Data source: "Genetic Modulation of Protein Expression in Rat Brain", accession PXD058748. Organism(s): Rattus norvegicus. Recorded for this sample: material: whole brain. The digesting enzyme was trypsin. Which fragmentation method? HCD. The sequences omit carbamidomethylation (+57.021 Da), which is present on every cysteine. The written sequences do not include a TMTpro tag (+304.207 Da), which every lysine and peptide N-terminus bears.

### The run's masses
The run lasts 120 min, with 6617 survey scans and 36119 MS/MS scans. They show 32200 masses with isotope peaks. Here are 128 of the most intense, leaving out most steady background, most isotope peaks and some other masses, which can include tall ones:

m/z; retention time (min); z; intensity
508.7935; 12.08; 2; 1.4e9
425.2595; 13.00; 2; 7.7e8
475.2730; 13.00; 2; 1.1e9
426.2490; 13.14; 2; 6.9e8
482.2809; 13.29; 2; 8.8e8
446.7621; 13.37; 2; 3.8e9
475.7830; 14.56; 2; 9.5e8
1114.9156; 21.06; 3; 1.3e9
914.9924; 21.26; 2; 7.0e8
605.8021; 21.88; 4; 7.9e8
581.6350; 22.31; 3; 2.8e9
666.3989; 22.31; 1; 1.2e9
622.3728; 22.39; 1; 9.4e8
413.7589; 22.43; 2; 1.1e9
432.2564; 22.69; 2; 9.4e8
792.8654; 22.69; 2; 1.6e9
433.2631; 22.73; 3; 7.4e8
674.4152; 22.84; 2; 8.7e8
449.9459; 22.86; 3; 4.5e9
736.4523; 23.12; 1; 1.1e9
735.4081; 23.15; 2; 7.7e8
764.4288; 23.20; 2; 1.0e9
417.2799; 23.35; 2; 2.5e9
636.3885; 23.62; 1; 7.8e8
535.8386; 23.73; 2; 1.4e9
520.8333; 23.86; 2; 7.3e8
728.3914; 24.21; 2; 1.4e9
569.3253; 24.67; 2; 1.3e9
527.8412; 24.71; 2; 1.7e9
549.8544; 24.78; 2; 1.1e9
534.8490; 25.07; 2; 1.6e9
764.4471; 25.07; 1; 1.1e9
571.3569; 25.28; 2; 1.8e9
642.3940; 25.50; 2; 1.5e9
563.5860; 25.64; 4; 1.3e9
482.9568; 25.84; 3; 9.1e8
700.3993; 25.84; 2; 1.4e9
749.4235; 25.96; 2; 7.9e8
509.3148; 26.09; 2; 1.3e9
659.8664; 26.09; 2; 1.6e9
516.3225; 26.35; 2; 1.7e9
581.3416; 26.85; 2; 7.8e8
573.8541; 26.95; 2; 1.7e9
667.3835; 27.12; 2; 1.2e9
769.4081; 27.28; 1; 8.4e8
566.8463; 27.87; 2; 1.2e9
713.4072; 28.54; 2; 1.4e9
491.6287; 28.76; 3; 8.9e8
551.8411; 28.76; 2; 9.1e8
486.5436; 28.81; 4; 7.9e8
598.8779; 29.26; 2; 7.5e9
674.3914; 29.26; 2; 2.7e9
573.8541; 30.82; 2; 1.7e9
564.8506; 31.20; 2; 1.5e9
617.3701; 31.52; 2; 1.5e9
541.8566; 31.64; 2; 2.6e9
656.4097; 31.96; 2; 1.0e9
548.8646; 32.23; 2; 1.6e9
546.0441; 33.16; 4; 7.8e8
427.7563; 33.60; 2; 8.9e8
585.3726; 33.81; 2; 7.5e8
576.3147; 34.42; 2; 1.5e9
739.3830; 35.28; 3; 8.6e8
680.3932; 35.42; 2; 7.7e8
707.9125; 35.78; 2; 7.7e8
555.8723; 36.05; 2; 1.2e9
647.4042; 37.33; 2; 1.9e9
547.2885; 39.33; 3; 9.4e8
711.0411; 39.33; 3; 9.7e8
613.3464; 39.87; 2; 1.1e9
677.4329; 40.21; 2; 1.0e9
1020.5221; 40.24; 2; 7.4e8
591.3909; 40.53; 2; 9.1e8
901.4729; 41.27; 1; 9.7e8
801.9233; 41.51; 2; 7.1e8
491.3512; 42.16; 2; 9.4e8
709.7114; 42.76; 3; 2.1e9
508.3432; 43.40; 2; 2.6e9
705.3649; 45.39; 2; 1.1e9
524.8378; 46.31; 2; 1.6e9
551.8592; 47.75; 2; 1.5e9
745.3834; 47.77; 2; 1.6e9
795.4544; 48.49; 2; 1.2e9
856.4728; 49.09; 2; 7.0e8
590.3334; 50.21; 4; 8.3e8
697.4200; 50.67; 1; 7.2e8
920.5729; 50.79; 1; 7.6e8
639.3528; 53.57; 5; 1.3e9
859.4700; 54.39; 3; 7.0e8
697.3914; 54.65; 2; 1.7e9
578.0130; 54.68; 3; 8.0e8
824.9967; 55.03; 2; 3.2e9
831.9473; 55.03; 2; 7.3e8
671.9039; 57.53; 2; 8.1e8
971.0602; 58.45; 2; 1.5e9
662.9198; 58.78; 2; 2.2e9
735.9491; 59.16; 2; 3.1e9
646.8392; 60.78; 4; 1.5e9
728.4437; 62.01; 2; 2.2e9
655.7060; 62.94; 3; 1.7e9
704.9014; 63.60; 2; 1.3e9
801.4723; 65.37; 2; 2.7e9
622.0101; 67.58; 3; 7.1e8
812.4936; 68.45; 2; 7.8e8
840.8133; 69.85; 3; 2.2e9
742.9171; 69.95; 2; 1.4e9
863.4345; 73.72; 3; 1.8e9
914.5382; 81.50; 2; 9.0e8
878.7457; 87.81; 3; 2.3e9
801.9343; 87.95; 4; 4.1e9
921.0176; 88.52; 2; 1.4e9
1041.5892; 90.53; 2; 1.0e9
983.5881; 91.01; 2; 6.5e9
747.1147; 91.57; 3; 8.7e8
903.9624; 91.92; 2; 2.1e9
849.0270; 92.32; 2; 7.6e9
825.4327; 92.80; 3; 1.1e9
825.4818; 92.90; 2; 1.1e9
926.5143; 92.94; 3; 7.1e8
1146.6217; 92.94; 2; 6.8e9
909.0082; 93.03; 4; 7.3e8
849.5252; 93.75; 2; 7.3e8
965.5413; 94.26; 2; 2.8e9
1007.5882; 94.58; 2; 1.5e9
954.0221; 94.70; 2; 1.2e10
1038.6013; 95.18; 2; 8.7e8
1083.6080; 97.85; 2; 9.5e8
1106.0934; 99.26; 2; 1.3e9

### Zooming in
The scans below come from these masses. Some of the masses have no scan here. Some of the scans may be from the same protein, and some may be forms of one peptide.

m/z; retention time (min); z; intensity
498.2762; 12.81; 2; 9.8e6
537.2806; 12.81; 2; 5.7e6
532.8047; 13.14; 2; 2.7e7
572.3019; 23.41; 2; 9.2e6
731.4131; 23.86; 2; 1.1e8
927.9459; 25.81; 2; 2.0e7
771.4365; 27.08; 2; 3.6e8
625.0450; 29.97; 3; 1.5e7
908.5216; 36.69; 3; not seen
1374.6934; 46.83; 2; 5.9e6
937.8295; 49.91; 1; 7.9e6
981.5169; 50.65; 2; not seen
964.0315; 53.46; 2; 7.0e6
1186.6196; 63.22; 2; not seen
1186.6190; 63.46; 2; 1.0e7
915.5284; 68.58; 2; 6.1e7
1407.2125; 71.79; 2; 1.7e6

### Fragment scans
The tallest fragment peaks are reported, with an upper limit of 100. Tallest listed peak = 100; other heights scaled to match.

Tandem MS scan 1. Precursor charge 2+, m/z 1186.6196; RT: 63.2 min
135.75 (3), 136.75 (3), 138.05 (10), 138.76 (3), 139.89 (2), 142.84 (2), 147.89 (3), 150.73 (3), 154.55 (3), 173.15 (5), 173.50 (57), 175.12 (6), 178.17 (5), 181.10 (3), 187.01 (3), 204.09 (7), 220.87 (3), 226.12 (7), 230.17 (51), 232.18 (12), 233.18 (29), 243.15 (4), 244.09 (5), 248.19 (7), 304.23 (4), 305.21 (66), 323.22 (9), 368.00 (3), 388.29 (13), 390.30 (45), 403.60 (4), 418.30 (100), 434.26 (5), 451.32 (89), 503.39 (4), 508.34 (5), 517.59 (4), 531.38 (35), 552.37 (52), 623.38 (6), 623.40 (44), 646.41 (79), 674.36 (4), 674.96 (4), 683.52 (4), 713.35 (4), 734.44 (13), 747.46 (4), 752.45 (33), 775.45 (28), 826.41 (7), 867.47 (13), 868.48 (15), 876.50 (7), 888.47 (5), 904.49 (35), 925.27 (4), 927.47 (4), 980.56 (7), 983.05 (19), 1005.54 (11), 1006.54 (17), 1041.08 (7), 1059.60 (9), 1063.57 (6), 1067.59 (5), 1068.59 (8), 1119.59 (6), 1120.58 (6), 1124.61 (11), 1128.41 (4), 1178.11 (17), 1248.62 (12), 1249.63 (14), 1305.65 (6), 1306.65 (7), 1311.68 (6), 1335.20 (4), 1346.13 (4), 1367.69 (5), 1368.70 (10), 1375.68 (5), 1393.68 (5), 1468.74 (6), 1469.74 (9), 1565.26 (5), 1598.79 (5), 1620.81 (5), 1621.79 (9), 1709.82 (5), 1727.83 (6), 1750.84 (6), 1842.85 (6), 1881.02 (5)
Peptide: LLDEETGGEGSLDEATK, confident
From: RCG51505, isoform CRA_a (Palm3, A6IYB5)
Fragment matches: 451.32 (y1), 552.37 (y2), 623.40 (y3), 752.45 (y4), 867.47 (y5), 980.56 (y6), 1067.59 (y7), 1124.61 (y8), 1367.69 (y11), 1468.74 (y12), 418.30 (b1), 531.38 (b2), 646.41 (b3), 775.45 (b4), 904.49 (b5), 1005.54 (b6), 1119.59 (b8), 1248.62 (b9), 1305.65 (b10), 734.44 (y4-H2O), 390.30 (a1), 503.39 (a2), 747.46 (a4), 876.50 (a5), 1178.11 (p-NH3 2+), 244.09 (GGE internal), 305.21 (intact tag), 1120.58 (b8 13C), 1249.63 (b9 13C), 1306.65 (b10 13C), 1469.74 (y12 13C)

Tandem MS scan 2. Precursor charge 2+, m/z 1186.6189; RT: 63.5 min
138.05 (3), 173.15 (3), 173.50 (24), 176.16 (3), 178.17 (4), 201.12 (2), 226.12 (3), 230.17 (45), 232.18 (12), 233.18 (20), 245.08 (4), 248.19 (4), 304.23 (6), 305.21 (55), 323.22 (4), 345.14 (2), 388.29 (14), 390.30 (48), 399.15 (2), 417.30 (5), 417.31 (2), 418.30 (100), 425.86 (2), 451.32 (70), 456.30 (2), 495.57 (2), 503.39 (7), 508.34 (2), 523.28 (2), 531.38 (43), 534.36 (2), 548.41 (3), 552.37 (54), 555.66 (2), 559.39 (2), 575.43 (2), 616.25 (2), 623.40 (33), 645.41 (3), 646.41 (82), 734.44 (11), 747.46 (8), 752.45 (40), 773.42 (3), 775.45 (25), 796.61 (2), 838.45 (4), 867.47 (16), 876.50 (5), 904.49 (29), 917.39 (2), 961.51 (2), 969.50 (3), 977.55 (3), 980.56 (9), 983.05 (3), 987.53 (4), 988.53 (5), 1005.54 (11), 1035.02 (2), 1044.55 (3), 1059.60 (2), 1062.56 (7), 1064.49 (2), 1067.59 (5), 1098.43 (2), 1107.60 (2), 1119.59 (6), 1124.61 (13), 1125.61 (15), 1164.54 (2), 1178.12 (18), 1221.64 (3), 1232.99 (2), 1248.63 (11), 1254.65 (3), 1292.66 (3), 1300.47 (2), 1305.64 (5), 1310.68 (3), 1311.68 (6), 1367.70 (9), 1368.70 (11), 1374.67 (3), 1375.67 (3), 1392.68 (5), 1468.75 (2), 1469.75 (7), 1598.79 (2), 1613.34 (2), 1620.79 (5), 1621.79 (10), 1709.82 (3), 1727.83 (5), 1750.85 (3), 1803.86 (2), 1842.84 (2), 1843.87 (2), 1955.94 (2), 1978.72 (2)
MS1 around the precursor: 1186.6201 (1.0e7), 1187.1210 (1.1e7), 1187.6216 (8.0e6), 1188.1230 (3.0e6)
The same precursor as scan 1 and at about the same time. Shared peaks include scan 1's y3, y4, y5, y6, y7, y8, y11 and y12.
Peptide: LLDEETGGEGSLDEATK, confident
From: RCG51505, isoform CRA_a (Palm3, A6IYB5)
Fragment matches: 451.32 (y1), 552.37 (y2), 623.40 (y3), 752.45 (y4), 867.47 (y5), 980.56 (y6), 1067.59 (y7), 1124.61 (y8), 1310.68 (y10), 1367.70 (y11), 1468.75 (y12), 418.30 (b1), 531.38 (b2), 646.41 (b3), 775.45 (b4), 904.49 (b5), 1005.54 (b6), 1062.56 (b7), 1119.59 (b8), 1248.63 (b9), 1305.64 (b10), 1392.68 (b11), 1620.79 (b13), 534.36 (y2-H2O), 734.44 (y4-H2O), 1292.66 (y10-H2O), 1709.82 (y14-NH3), 987.53 (b6-H2O), 1044.55 (b7-H2O), 1374.67 (b11-H2O), 390.30 (a1), 503.39 (a2), 747.46 (a4), 876.50 (a5), 977.55 (a6), 1178.12 (p-NH3 2+), 201.12 (SL internal), 245.08 (DE internal), 345.14 (ETGG internal), 305.21 (intact tag), 988.53 (b6-H2O 13C), 1125.61 (y8 13C), 1368.70 (y11 13C), 1375.67 (b11-H2O 13C)

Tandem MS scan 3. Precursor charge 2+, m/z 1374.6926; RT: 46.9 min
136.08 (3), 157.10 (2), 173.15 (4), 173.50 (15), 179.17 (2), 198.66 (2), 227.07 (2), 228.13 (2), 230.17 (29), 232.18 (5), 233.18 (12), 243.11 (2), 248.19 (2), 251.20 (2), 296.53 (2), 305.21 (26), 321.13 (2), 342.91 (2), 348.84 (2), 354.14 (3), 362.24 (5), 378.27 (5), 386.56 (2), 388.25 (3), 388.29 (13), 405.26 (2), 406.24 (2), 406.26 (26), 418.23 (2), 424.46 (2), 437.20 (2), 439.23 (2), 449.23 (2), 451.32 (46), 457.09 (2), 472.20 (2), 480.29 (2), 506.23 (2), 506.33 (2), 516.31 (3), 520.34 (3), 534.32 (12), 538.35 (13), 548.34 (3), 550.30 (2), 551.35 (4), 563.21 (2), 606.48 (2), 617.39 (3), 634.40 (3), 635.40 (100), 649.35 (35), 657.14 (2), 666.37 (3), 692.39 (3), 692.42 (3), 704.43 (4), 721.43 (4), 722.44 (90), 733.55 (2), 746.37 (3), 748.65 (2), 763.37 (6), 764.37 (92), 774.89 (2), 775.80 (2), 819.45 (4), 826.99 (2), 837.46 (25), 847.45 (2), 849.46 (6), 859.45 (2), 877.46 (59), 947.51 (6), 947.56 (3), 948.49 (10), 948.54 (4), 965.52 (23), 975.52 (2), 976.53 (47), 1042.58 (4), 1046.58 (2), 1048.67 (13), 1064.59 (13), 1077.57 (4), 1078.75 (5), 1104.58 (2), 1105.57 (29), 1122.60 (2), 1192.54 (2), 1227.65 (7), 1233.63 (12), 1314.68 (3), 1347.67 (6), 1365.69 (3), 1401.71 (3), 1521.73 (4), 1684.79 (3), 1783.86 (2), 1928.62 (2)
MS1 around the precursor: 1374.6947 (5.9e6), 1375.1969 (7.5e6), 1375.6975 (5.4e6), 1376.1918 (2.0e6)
Peptide: TQDDLVEQNSSYVQDSPSK, confident
From: mRNA cap guanine-N(7) methyltransferase (Rnmt, Q5U2U7)
Fragment matches: 451.32 (y1), 538.35 (y2), 635.40 (y3), 722.44 (y4), 837.46 (y5), 965.52 (y6), 1064.59 (y7), 1227.65 (y8), 1314.68 (y9), 1401.71 (y10), 406.26 (b1), 534.32 (b2), 649.35 (b3), 764.37 (b4), 877.46 (b5), 976.53 (b6), 1105.57 (b7), 1233.63 (b8), 1347.67 (b9), 1521.73 (b11), 1684.79 (b12), 1783.86 (b13), 520.34 (y2-H2O), 617.39 (y3-H2O), 704.43 (y4-H2O), 819.45 (y5-H2O), 947.51 (y6-H2O), 948.49 (y6-NH3), 1046.58 (y7-H2O), 516.31 (b2-H2O), 746.37 (b4-H2O), 859.45 (b5-H2O), 378.27 (a1), 506.33 (a2), 849.46 (a5), 948.54 (a6), 1077.57 (a7), 1365.69 (p-H2O 2+), 228.13 (VQ internal), 243.11 (QN internal), 437.20 (SSYV internal), 472.20 (QDDL internal), 506.23 (YVQD internal), 136.08 (immonium Y), 305.21 (intact tag)

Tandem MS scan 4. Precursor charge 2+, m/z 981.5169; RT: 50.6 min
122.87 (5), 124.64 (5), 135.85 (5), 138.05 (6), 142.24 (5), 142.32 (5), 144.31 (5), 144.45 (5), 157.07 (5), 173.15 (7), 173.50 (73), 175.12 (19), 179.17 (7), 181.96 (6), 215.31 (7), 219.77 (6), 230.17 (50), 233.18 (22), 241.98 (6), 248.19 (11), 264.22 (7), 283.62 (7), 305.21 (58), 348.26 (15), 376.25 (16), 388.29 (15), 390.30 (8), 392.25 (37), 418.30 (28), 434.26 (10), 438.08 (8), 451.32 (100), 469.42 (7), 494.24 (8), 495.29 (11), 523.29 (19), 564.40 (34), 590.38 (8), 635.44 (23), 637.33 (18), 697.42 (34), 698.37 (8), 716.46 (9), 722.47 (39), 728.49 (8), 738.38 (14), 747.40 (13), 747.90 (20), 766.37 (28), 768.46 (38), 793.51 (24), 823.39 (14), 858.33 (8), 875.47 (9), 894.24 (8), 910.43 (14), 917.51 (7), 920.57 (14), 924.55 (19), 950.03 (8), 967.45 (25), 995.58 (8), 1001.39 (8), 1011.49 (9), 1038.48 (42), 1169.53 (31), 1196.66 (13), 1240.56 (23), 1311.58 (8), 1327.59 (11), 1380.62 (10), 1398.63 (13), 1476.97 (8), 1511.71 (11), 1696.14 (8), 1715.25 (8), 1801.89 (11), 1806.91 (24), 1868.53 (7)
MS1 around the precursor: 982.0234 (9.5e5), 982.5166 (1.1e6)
Peptide: SMNEGSGAMASALK, confident
From: Mannose-6-phosphate isomerase (Mpi, Q68FX1)
Fragment matches: 451.32 (y1), 564.40 (y2), 635.44 (y3), 722.47 (y4), 793.51 (y5), 924.55 (y6), 995.58 (y7), 1196.66 (y10), 392.25 (b1), 523.29 (b2), 637.33 (b3), 766.37 (b4), 823.39 (b5), 910.43 (b6), 967.45 (b7), 1038.48 (b8), 1169.53 (b9), 1240.56 (b10), 1327.59 (b11), 1398.63 (b12), 1511.71 (b13), 1380.62 (b12-H2O), 495.29 (a2), 738.38 (a4), 305.21 (intact tag)

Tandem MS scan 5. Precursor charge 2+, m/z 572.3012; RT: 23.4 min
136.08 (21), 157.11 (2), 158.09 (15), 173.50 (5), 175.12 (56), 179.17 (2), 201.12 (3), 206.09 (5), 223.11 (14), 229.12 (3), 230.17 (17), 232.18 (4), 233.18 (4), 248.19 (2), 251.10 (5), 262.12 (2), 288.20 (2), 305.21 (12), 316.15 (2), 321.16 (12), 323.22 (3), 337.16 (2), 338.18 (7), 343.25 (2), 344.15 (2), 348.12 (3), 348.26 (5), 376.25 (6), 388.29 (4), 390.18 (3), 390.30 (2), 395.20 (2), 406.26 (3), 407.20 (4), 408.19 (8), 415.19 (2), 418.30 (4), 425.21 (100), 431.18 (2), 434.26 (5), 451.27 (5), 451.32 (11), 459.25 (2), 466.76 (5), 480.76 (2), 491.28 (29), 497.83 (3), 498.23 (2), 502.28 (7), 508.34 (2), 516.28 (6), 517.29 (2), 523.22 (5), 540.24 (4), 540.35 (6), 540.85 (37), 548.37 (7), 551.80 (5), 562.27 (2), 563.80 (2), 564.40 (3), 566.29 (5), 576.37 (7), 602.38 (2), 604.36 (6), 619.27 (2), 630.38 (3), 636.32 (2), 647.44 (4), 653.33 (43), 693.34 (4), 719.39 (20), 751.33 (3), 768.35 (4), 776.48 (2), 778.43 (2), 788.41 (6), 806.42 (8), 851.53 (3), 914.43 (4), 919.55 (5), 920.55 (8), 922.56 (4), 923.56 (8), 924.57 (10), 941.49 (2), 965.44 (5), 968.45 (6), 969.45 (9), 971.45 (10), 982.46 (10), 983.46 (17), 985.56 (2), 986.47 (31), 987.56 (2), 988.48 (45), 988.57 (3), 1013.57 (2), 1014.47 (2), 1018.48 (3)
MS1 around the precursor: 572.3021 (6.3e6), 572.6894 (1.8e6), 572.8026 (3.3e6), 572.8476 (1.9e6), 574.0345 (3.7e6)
Peptide: ADIDSYR, confident
From: Tenascin (Tnc, A0A8I6ARC1)
Fragment matches: 175.12 (y1), 338.18 (y2), 425.21 (y3), 540.24 (y4), 653.33 (y5), 768.35 (y6), 376.25 (b1), 491.28 (b2), 604.36 (b3), 719.39 (b4), 806.42 (b5), 157.11 (y1-H2O), 158.09 (y1-NH3), 321.16 (y2-NH3), 407.20 (y3-H2O), 408.19 (y3-NH3), 523.22 (y4-NH3), 751.33 (y6-NH3), 788.41 (b5-H2O), 348.26 (a1), 576.37 (a3), 778.43 (a5), 201.12 (DI-CO internal), 223.11 (SY-CO internal), 229.12 (DI internal), 251.10 (SY internal), 316.15 (IDS internal), 344.15 (DID internal), 431.18 (DIDS internal), 136.08 (immonium Y), 305.21 (intact tag)

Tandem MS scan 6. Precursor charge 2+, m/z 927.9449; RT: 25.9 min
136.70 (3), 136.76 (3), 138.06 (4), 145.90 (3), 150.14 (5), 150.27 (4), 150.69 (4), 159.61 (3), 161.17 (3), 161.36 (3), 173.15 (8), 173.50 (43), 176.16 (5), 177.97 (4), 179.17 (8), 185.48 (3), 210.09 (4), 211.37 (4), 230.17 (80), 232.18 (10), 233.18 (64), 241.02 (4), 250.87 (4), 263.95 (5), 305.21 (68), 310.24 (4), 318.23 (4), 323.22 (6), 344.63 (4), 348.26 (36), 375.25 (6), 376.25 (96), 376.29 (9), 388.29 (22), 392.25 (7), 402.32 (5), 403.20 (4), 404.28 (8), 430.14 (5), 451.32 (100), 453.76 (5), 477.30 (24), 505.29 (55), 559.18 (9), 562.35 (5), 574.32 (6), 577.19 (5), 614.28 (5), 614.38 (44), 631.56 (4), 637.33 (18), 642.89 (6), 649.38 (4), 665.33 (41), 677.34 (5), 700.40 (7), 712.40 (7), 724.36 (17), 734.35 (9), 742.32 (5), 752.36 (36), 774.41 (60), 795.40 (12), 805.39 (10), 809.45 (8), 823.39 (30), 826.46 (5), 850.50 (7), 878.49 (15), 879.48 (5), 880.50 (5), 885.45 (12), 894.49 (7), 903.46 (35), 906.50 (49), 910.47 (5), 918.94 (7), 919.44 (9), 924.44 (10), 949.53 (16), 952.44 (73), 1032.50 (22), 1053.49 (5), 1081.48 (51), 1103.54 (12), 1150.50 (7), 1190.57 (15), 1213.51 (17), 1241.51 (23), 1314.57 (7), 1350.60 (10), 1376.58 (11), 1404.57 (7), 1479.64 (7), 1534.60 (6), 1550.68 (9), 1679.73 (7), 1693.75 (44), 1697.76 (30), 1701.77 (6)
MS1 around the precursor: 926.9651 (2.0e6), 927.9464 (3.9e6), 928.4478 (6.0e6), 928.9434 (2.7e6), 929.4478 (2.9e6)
Peptide: AECSAEECYK, confident
From: NADP-dependent malic enzyme (Me1, P13697)
Fragment matches: 451.32 (y1), 614.38 (y2), 774.41 (y3), 903.46 (y4), 1032.50 (y5), 1103.54 (y6), 1190.57 (y7), 1350.60 (y8), 1479.64 (y9), 376.25 (b1), 505.29 (b2), 665.33 (b3), 752.36 (b4), 823.39 (b5), 952.44 (b6), 1081.48 (b7), 1241.51 (b8), 1404.57 (b9), 885.45 (y4-H2O), 734.35 (b4-H2O), 805.39 (b5-H2O), 348.26 (a1), 477.30 (a2), 637.33 (a3), 724.36 (a4), 795.40 (a5), 924.44 (a6), 1053.49 (a7), 1213.51 (a8), 1376.58 (a9), 918.94 (p-H2O 2+), 919.44 (p-NH3 2+), 305.21 (intact tag)

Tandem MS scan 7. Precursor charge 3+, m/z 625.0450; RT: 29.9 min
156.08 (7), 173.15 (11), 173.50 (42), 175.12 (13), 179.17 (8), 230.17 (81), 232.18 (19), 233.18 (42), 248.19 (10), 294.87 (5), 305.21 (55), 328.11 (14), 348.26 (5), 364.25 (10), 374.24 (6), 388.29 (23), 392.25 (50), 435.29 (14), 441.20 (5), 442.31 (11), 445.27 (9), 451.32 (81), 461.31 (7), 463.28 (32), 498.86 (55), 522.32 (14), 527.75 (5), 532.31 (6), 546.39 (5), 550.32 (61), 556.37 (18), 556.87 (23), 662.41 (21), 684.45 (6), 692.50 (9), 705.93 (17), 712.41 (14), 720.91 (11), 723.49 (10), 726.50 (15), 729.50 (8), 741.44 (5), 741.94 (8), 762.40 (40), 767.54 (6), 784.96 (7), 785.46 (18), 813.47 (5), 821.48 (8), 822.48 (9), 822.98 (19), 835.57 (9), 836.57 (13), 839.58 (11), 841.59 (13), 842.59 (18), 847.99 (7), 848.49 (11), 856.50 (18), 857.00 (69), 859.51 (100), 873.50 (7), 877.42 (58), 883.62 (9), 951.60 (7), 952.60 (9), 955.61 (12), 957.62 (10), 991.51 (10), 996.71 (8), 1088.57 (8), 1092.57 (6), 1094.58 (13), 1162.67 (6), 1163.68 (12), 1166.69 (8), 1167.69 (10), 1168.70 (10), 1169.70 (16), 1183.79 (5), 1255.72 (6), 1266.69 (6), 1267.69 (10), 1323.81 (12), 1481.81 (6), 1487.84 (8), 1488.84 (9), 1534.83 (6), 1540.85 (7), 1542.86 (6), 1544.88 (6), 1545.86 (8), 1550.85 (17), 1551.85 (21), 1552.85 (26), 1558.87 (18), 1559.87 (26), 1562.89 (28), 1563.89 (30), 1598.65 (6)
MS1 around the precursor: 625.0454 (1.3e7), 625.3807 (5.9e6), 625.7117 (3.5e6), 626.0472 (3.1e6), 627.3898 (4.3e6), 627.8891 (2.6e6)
Peptide: SASPDDIKK, confident
From: DnaJ heat shock protein family (Hsp40) member B2 (Dnajb2, A0A8I6A3U5)
Fragment matches: 451.32 (y1), 883.62 (y2), 442.31 (y2 2+), 996.71 (y3), 498.86 (y3 2+), 556.37 (y4 2+), 1323.81 (y6), 662.41 (y6 2+), 705.93 (y7 2+), 741.44 (y8 2+), 392.25 (b1), 463.28 (b2), 550.32 (b3), 762.40 (b5), 877.42 (b6), 445.27 (b2-H2O), 532.31 (b3-H2O), 364.25 (a1), 435.29 (a2), 522.32 (a3), 328.11 (PDD internal), 441.20 (PDDI internal), 873.50 (PDDIK internal), 305.21 (intact tag), 556.87 (y4 2+ 13C), 741.94 (y8 2+ 13C)

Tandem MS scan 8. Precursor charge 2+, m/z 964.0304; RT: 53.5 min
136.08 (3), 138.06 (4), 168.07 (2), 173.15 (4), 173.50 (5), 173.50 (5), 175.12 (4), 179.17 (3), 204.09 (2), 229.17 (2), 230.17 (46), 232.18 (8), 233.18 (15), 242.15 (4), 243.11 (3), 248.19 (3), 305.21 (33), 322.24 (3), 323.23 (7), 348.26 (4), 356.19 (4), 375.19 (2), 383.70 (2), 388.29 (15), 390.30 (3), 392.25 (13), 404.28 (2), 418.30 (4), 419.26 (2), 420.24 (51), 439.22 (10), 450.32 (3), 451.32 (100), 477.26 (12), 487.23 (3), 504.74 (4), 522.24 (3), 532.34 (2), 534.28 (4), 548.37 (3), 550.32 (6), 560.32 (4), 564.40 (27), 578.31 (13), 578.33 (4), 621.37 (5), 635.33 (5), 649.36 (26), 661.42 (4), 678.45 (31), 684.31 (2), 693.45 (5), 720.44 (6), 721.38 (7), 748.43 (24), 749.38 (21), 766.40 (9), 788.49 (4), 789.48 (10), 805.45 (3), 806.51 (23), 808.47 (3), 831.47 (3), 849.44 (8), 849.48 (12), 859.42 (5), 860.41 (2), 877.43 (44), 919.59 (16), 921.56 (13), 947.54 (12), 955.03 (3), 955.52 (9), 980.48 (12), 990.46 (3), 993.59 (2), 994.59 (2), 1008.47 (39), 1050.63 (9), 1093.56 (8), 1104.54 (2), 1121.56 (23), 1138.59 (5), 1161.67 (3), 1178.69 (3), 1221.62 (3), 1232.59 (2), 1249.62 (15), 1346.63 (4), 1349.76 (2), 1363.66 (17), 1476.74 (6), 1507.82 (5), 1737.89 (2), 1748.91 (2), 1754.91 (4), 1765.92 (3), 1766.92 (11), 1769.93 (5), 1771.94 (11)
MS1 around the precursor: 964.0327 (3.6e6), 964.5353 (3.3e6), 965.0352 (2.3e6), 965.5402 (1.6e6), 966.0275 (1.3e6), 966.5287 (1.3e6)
Peptide: DGTGNQMLQNIK, confident
From: Vacuolar protein sorting 13 homolog A (Vps13a, A0ABK0LDG7)
Fragment matches: 451.32 (y1), 564.40 (y2), 678.45 (y3), 806.51 (y4), 919.59 (y5), 1050.63 (y6), 1178.69 (y7), 1349.76 (y9), 1507.82 (y11), 420.24 (b1), 477.26 (b2), 578.31 (b3), 635.33 (b4), 749.38 (b5), 877.43 (b6), 1008.47 (b7), 1121.56 (b8), 1249.62 (b9), 1363.66 (b10), 1476.74 (b11), 661.42 (y3-NH3), 788.49 (y4-H2O), 789.48 (y4-NH3), 1161.67 (y7-NH3), 859.42 (b6-H2O), 860.41 (b6-NH3), 990.46 (b7-H2O), 1104.54 (b8-NH3), 1232.59 (b9-NH3), 1346.63 (b10-NH3), 392.25 (a1), 550.32 (a3), 721.38 (a5), 849.44 (a6), 980.48 (a7), 1093.56 (a8), 1221.62 (a9), 955.03 (p-H2O 2+), 955.52 (p-NH3 2+), 242.15 (LQ internal), 243.11 (NQ internal), 356.19 (LQN internal), 487.23 (NQML internal), 305.21 (intact tag)

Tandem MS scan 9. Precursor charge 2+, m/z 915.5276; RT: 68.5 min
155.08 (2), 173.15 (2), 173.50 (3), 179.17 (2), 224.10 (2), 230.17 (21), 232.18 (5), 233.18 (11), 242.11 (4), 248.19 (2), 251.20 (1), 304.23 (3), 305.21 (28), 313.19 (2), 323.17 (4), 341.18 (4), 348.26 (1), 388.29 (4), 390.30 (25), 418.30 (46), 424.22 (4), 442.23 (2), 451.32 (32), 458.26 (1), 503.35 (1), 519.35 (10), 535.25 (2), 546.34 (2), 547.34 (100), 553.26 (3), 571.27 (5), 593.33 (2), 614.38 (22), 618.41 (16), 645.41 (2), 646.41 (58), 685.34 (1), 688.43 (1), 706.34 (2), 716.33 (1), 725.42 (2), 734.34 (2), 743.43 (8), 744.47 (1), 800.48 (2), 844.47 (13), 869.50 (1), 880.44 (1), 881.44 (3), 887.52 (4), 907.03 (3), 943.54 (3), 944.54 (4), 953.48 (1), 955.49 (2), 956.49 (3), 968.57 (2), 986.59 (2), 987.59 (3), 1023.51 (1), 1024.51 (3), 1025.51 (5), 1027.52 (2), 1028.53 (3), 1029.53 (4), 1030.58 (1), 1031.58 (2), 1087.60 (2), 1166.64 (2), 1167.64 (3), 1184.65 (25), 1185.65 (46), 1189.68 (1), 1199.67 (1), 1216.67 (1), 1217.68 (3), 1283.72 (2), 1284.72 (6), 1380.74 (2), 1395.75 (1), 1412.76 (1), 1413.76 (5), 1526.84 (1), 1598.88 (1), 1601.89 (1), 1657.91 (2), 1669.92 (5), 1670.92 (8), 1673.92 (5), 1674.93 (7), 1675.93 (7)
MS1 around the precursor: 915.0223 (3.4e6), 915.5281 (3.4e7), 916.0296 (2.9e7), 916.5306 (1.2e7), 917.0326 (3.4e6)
Peptide: IEVPGSVTEYK, confident
From: Mannose-6-phosphate isomerase (Mpi, Q68FX1)
Fragment matches: 451.32 (y1), 614.38 (y2), 743.43 (y3), 844.47 (y4), 943.54 (y5), 1030.58 (y6), 1087.60 (y7), 1184.65 (y8), 1283.72 (y9), 1412.76 (y10), 418.30 (b1), 547.34 (b2), 646.41 (b3), 800.48 (b5), 887.52 (b6), 986.59 (b7), 1216.67 (b9), 725.42 (y3-H2O), 1166.64 (y8-H2O), 869.50 (b6-H2O), 968.57 (b7-H2O), 390.30 (a1), 519.35 (a2), 618.41 (a3), 155.08 (PG internal), 224.10 (PGS-H2O internal), 242.11 (PGS internal), 341.18 (VPGS internal), 442.23 (PGSVT internal), 571.27 (PGSVTE internal), 305.21 (intact tag)

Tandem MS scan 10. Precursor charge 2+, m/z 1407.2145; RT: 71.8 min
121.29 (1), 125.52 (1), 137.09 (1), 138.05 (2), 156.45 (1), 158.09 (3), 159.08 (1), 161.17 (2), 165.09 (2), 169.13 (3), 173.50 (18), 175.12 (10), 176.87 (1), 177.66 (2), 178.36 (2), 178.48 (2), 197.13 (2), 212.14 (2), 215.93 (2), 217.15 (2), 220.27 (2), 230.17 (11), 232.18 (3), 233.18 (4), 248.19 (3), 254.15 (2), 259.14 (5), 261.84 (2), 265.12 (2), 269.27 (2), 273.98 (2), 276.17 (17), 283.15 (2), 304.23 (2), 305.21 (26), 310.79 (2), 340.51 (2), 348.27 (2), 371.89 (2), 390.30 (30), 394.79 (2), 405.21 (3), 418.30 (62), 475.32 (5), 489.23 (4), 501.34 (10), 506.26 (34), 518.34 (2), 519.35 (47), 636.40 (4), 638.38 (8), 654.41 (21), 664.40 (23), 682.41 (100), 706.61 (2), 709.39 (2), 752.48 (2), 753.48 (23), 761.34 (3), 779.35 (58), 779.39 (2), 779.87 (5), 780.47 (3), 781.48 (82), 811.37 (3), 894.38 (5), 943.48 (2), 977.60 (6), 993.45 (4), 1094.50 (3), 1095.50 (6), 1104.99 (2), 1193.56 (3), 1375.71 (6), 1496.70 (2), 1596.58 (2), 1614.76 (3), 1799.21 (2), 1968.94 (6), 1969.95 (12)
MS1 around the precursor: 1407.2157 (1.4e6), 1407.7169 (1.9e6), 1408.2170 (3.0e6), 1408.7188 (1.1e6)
Peptide: ITYVPVTGGPPSM(ox)VTVDGTDTETR, confident
From: Tenascin (Tnc, A0A8I6ARC1)
Fragment matches: 175.12 (y1), 276.17 (y2), 405.21 (y3), 506.26 (y4), 779.35 (y7), 894.38 (y8), 993.45 (y9), 1094.50 (y10), 1193.56 (y11), 811.37 (y15 2+), 418.30 (b1), 519.35 (b2), 682.41 (b3), 781.48 (b4), 977.60 (b6), 158.09 (y1-NH3), 259.14 (y2-NH3), 489.23 (y4-NH3), 761.34 (y7-H2O), 1614.76 (y16-CH4SO), 1968.94 (y20-CH4SO), 501.34 (b2-H2O), 664.40 (b3-H2O), 390.30 (a1), 654.41 (a3), 753.48 (a4), 159.08 (TG internal), 169.13 (VP-CO internal), 197.13 (VP internal), 265.12 (TY internal), 305.21 (intact tag), 1969.95 (y20-CH4SO 13C)

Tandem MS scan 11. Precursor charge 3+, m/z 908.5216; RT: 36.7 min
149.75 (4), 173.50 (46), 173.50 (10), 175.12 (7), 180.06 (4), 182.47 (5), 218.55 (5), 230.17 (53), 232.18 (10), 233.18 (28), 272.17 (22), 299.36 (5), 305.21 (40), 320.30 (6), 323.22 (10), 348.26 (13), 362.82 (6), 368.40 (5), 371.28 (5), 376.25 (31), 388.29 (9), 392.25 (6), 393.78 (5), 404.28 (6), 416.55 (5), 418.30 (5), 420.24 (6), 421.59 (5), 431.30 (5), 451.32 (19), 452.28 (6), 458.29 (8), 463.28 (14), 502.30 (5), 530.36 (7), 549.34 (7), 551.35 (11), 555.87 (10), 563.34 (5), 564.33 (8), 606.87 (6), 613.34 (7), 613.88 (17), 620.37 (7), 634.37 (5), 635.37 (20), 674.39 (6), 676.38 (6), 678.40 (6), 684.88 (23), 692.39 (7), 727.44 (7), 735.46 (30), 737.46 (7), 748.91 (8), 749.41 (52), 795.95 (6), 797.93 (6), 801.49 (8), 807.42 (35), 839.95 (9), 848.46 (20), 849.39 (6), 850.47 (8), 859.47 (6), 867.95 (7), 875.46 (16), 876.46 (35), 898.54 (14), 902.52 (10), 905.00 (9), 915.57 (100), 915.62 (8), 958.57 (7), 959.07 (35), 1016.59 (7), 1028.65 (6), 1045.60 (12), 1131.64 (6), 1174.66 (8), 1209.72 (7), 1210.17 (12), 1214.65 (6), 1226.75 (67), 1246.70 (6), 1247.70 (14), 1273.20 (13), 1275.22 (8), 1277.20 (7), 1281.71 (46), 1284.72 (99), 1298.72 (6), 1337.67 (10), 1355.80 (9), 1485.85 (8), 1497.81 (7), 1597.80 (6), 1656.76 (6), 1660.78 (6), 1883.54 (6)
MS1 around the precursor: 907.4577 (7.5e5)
Peptide: ASTAGDKEEPTLPNKPR, confident
From: Sodium/potassium/calcium exchanger 2 (Slc24a2, O54701)
Fragment matches: 175.12 (y1), 272.17 (y2), 915.57 (y5), 458.29 (y5 2+), 1028.65 (y6), 1226.75 (y8), 613.88 (y8 2+), 1355.80 (y9), 678.40 (y9 2+), 959.07 (y11 2+), 1016.59 (y12 2+), 1174.66 (y16 2+), 376.25 (b1), 463.28 (b2), 564.33 (b3), 635.37 (b4), 692.39 (b5), 807.42 (b6), 620.37 (b7 2+), 684.88 (b8 2+), 1497.81 (b9), 749.41 (b9 2+), 797.93 (b10 2+), 848.46 (b11 2+), 905.00 (b12 2+), 1275.22 (b16 2+), 801.49 (y4-NH3), 898.54 (y5-NH3), 1209.72 (y8-NH3), 676.38 (b8-NH3 2+), 348.26 (a1), 902.52 (p-H2O 3+), 530.36 (KP internal), 305.21 (intact tag)

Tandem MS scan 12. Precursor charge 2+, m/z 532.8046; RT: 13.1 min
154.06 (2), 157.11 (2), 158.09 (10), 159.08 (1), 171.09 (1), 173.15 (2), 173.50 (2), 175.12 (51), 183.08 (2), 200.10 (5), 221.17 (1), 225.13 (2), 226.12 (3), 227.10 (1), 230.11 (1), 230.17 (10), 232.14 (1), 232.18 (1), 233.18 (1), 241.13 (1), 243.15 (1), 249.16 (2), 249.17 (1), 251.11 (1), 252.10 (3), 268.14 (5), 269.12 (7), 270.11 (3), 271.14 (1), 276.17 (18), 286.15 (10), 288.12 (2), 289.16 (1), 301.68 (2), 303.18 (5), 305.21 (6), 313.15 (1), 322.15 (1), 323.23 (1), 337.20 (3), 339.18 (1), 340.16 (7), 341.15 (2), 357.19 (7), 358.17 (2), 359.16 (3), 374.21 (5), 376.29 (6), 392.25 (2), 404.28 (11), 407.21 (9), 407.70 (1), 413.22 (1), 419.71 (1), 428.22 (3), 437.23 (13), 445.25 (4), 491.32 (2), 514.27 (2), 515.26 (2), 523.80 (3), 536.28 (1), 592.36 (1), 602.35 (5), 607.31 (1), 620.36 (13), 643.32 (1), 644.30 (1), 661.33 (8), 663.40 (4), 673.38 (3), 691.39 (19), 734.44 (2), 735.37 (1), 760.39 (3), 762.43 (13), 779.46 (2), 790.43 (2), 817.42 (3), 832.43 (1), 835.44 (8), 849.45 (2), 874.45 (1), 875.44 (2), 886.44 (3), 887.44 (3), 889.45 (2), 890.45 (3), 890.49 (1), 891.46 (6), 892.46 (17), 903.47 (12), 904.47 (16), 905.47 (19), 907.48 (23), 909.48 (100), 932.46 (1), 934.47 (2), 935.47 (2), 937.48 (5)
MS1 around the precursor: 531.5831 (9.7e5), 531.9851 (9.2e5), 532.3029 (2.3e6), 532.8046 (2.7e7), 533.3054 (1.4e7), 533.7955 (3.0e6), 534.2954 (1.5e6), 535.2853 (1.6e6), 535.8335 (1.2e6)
Peptide: VESAAQR, leaning
From: Rap1 GTPase-activating protein (Rap1gap, A0A8I5ZN32), if the peptide is right
Fragment matches: 175.12 (y1), 303.18 (y2), 374.21 (y3), 445.25 (y4), 661.33 (y6), 404.28 (b1), 620.36 (b3), 691.39 (b4), 762.43 (b5), 890.49 (b6), 157.11 (y1-H2O), 158.09 (y1-NH3), 286.15 (y2-NH3), 357.19 (y3-NH3), 428.22 (y4-NH3), 514.27 (y5-H2O), 515.26 (y5-NH3), 643.32 (y6-H2O), 644.30 (y6-NH3), 602.35 (b3-H2O), 673.38 (b4-H2O), 376.29 (a1), 592.36 (a3), 663.40 (a4), 734.44 (a5), 523.80 (p-H2O 2+), 230.11 (SAA internal), 270.11 (ESA-H2O internal), 271.14 (AAQ internal), 288.12 (ESA internal), 358.17 (SAAQ internal), 359.16 (ESAA internal), 305.21 (intact tag)

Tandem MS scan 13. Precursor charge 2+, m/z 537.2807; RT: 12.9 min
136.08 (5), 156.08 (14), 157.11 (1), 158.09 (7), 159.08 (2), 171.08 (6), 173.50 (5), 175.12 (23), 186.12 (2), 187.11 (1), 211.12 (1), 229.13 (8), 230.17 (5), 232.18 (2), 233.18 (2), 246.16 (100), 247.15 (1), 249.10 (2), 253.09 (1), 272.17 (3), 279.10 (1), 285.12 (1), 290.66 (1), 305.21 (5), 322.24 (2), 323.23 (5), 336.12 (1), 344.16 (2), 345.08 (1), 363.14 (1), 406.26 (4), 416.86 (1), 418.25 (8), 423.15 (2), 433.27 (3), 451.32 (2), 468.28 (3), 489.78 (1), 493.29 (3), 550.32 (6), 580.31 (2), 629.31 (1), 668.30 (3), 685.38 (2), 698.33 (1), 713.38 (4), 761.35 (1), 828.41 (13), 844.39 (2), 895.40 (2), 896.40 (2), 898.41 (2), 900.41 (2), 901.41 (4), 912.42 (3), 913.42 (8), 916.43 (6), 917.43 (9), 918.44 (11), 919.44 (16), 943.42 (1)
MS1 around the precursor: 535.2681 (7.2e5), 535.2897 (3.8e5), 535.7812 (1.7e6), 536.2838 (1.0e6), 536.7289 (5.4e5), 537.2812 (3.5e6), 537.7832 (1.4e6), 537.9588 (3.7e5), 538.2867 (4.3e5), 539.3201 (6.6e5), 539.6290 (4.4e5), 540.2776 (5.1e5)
Peptide: TSGYDAR, confident
From: Glycine receptor subunit alpha-1 (Glra1, P07727) (or a close relative)
Fragment matches: 175.12 (y1), 246.16 (y2), 668.30 (y6), 406.26 (b1), 493.29 (b2), 550.32 (b3), 713.38 (b4), 828.41 (b5), 157.11 (y1-H2O), 158.09 (y1-NH3), 229.13 (y2-NH3), 344.16 (y3-NH3), 685.38 (a4), 279.10 (YD internal), 336.12 (GYD internal), 423.15 (SGYD internal), 136.08 (immonium Y), 305.21 (intact tag)

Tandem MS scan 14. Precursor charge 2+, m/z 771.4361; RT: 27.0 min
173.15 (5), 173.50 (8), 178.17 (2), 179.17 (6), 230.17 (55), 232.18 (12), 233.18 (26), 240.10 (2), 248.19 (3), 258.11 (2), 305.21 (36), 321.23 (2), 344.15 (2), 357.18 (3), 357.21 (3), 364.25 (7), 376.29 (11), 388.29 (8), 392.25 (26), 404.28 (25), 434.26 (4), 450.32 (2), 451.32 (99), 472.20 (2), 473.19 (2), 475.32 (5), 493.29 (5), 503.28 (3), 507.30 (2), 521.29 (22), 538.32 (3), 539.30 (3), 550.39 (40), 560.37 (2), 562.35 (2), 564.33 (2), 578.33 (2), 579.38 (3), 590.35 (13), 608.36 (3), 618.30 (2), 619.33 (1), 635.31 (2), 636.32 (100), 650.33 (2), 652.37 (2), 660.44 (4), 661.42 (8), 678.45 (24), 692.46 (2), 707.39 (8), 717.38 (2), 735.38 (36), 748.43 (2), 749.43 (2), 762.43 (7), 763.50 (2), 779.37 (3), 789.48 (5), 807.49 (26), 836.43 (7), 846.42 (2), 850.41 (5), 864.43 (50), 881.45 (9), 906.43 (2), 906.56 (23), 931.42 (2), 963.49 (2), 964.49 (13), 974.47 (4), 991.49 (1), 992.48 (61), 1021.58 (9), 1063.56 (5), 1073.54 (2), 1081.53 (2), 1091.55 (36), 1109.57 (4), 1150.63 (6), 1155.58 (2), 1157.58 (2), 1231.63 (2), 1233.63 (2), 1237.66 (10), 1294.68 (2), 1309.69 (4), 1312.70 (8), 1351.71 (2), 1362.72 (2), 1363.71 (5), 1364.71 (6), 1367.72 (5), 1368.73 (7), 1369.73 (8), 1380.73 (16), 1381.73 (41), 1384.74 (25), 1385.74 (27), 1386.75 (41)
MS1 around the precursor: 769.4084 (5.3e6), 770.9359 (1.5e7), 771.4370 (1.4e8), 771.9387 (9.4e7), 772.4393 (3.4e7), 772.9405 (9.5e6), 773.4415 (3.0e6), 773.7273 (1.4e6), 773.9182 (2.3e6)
Peptide: SEDVEQVK, confident
From: Syntaxin-1B (Stx1b, P61265)
Fragment matches: 451.32 (y1), 550.39 (y2), 678.45 (y3), 807.49 (y4), 906.56 (y5), 1021.58 (y6), 1150.63 (y7), 392.25 (b1), 521.29 (b2), 636.32 (b3), 735.38 (b4), 864.43 (b5), 992.48 (b6), 1091.55 (b7), 660.44 (y3-H2O), 661.42 (y3-NH3), 789.48 (y4-H2O), 503.28 (b2-H2O), 618.30 (b3-H2O), 717.38 (b4-H2O), 846.42 (b5-H2O), 974.47 (b6-H2O), 1073.54 (b7-H2O), 364.25 (a1), 493.29 (a2), 707.39 (a4), 836.43 (a5), 964.49 (a6), 1063.56 (a7), 762.43 (p-H2O 2+), 240.10 (EQ-H2O internal), 258.11 (EQ internal), 344.15 (EDV internal), 357.18 (VEQ internal), 472.20 (DVEQ internal), 473.19 (EDVE internal), 305.21 (intact tag)

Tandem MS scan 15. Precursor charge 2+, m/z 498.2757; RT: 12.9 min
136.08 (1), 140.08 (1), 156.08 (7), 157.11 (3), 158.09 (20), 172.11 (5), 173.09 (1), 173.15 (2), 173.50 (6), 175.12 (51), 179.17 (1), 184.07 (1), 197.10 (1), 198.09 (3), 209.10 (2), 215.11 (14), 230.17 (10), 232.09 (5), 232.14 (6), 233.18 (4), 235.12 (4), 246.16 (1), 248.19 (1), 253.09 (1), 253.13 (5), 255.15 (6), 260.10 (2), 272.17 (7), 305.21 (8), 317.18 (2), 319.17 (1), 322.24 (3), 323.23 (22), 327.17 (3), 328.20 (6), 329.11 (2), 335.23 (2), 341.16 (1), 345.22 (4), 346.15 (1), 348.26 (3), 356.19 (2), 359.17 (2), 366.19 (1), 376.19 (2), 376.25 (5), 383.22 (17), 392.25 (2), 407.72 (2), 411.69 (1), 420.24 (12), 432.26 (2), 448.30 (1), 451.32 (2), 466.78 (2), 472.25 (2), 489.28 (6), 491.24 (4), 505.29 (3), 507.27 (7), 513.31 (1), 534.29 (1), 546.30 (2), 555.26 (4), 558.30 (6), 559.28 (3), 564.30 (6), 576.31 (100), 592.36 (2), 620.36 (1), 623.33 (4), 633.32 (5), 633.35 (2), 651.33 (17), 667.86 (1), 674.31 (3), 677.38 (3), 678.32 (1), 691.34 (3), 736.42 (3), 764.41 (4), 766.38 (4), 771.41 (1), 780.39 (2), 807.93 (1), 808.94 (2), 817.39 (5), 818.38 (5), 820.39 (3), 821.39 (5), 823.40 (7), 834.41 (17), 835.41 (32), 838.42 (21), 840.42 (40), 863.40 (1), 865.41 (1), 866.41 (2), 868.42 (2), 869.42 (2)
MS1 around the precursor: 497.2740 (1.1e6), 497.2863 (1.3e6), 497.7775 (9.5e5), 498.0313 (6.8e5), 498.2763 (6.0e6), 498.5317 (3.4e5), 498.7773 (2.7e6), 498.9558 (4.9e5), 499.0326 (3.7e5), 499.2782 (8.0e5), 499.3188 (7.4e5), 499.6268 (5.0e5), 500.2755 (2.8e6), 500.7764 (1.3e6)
Peptide: DSGSLGR, confident
From: AP-3 complex subunit mu-2 (Ap3m2, P53678)
Fragment matches: 175.12 (y1), 232.14 (y2), 345.22 (y3), 432.26 (y4), 489.28 (y5), 576.31 (y6), 420.24 (b1), 507.27 (b2), 564.30 (b3), 651.33 (b4), 764.41 (b5), 157.11 (y1-H2O), 158.09 (y1-NH3), 215.11 (y2-NH3), 328.20 (y3-NH3), 472.25 (y5-NH3), 558.30 (y6-H2O), 559.28 (y6-NH3), 633.32 (b4-H2O), 392.25 (a1), 623.33 (a4), 736.42 (a5), 232.09 (SGS internal), 305.21 (intact tag)

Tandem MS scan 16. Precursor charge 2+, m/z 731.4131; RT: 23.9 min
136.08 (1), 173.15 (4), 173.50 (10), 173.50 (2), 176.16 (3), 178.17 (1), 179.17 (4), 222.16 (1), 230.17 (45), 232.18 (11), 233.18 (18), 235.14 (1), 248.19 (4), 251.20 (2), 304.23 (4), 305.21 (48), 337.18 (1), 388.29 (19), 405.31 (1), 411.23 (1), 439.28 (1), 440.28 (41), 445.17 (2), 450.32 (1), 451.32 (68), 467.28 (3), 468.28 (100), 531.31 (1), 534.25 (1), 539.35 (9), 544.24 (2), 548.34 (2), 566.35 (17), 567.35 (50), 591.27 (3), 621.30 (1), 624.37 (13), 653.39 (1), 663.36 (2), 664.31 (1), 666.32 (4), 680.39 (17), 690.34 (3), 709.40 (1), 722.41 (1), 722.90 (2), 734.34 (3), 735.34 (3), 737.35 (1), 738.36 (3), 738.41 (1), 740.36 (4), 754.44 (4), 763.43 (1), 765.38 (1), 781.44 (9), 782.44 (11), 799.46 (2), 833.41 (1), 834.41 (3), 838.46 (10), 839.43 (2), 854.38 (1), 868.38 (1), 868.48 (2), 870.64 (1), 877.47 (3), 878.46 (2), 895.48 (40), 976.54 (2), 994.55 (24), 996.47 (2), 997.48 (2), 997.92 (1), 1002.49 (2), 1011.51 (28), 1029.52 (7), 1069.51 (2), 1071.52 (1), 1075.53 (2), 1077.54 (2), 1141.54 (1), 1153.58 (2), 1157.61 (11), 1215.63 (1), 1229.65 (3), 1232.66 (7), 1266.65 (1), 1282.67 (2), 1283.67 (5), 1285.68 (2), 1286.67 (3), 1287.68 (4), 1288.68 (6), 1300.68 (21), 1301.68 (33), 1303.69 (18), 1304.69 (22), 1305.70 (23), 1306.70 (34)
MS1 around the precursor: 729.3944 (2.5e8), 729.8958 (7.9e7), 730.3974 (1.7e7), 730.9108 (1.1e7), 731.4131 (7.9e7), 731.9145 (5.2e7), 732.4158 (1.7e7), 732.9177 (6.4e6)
Peptide: YVGGTNDK, confident
From: Heme-binding protein 1 (Hebp1, A0A9K3Y6Z3)
Fragment matches: 451.32 (y1), 566.35 (y2), 680.39 (y3), 781.44 (y4), 838.46 (y5), 895.48 (y6), 994.55 (y7), 468.28 (b1), 567.35 (b2), 624.37 (b3), 782.44 (b5), 1011.51 (b7), 548.34 (y2-H2O), 663.36 (y3-NH3), 763.43 (y4-H2O), 877.47 (y6-H2O), 976.54 (y7-H2O), 440.28 (a1), 539.35 (a2), 754.44 (a5), 722.41 (p-H2O 2+), 722.90 (p-NH3 2+), 136.08 (immonium Y), 305.21 (intact tag)

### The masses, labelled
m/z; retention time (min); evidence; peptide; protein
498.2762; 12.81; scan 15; DSGSLGR; Ap3m2
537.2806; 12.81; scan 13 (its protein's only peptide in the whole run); TSGYDAR; Glra1 (or a close relative) (rests on one peptide)
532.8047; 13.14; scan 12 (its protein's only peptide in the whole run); VESAAQR (uncertain); Rap1gap, if the peptide is right (rests on one peptide)
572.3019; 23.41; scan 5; ADIDSYR; Tnc
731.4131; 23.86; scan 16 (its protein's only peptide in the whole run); YVGGTNDK; Hebp1 (rests on one peptide)
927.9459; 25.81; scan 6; AECSAEECYK; Me1
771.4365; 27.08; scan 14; SEDVEQVK; Stx1b
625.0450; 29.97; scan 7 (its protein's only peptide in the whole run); SASPDDIKK; Dnajb2 (rests on one peptide)
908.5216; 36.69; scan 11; ASTAGDKEEPTLPNKPR; Slc24a2
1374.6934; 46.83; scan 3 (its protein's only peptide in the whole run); TQDDLVEQNSSYVQDSPSK; Rnmt (rests on one peptide)
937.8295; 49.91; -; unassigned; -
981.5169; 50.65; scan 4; SMNEGSGAMASALK; Mpi
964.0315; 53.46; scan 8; DGTGNQMLQNIK; Vps13a
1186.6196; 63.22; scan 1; LLDEETGGEGSLDEATK; Palm3
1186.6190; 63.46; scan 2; LLDEETGGEGSLDEATK; Palm3
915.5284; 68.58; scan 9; IEVPGSVTEYK; Mpi
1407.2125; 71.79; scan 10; ITYVPVTGGPPSM(ox)VTVDGTDTETR; Tnc

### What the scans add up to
- Scans 4 and 9: 2 peptides of Mannose-6-phosphate isomerase (Mpi, Q68FX1). These scans cover residues 182-195 and 350-360 of its 423 residues.
- Scans 5 and 10: 2 peptides of Tenascin (Tnc, A0A8I6ARC1). These scans cover residues 918-924 and 1743-1766 of its 2202 residues.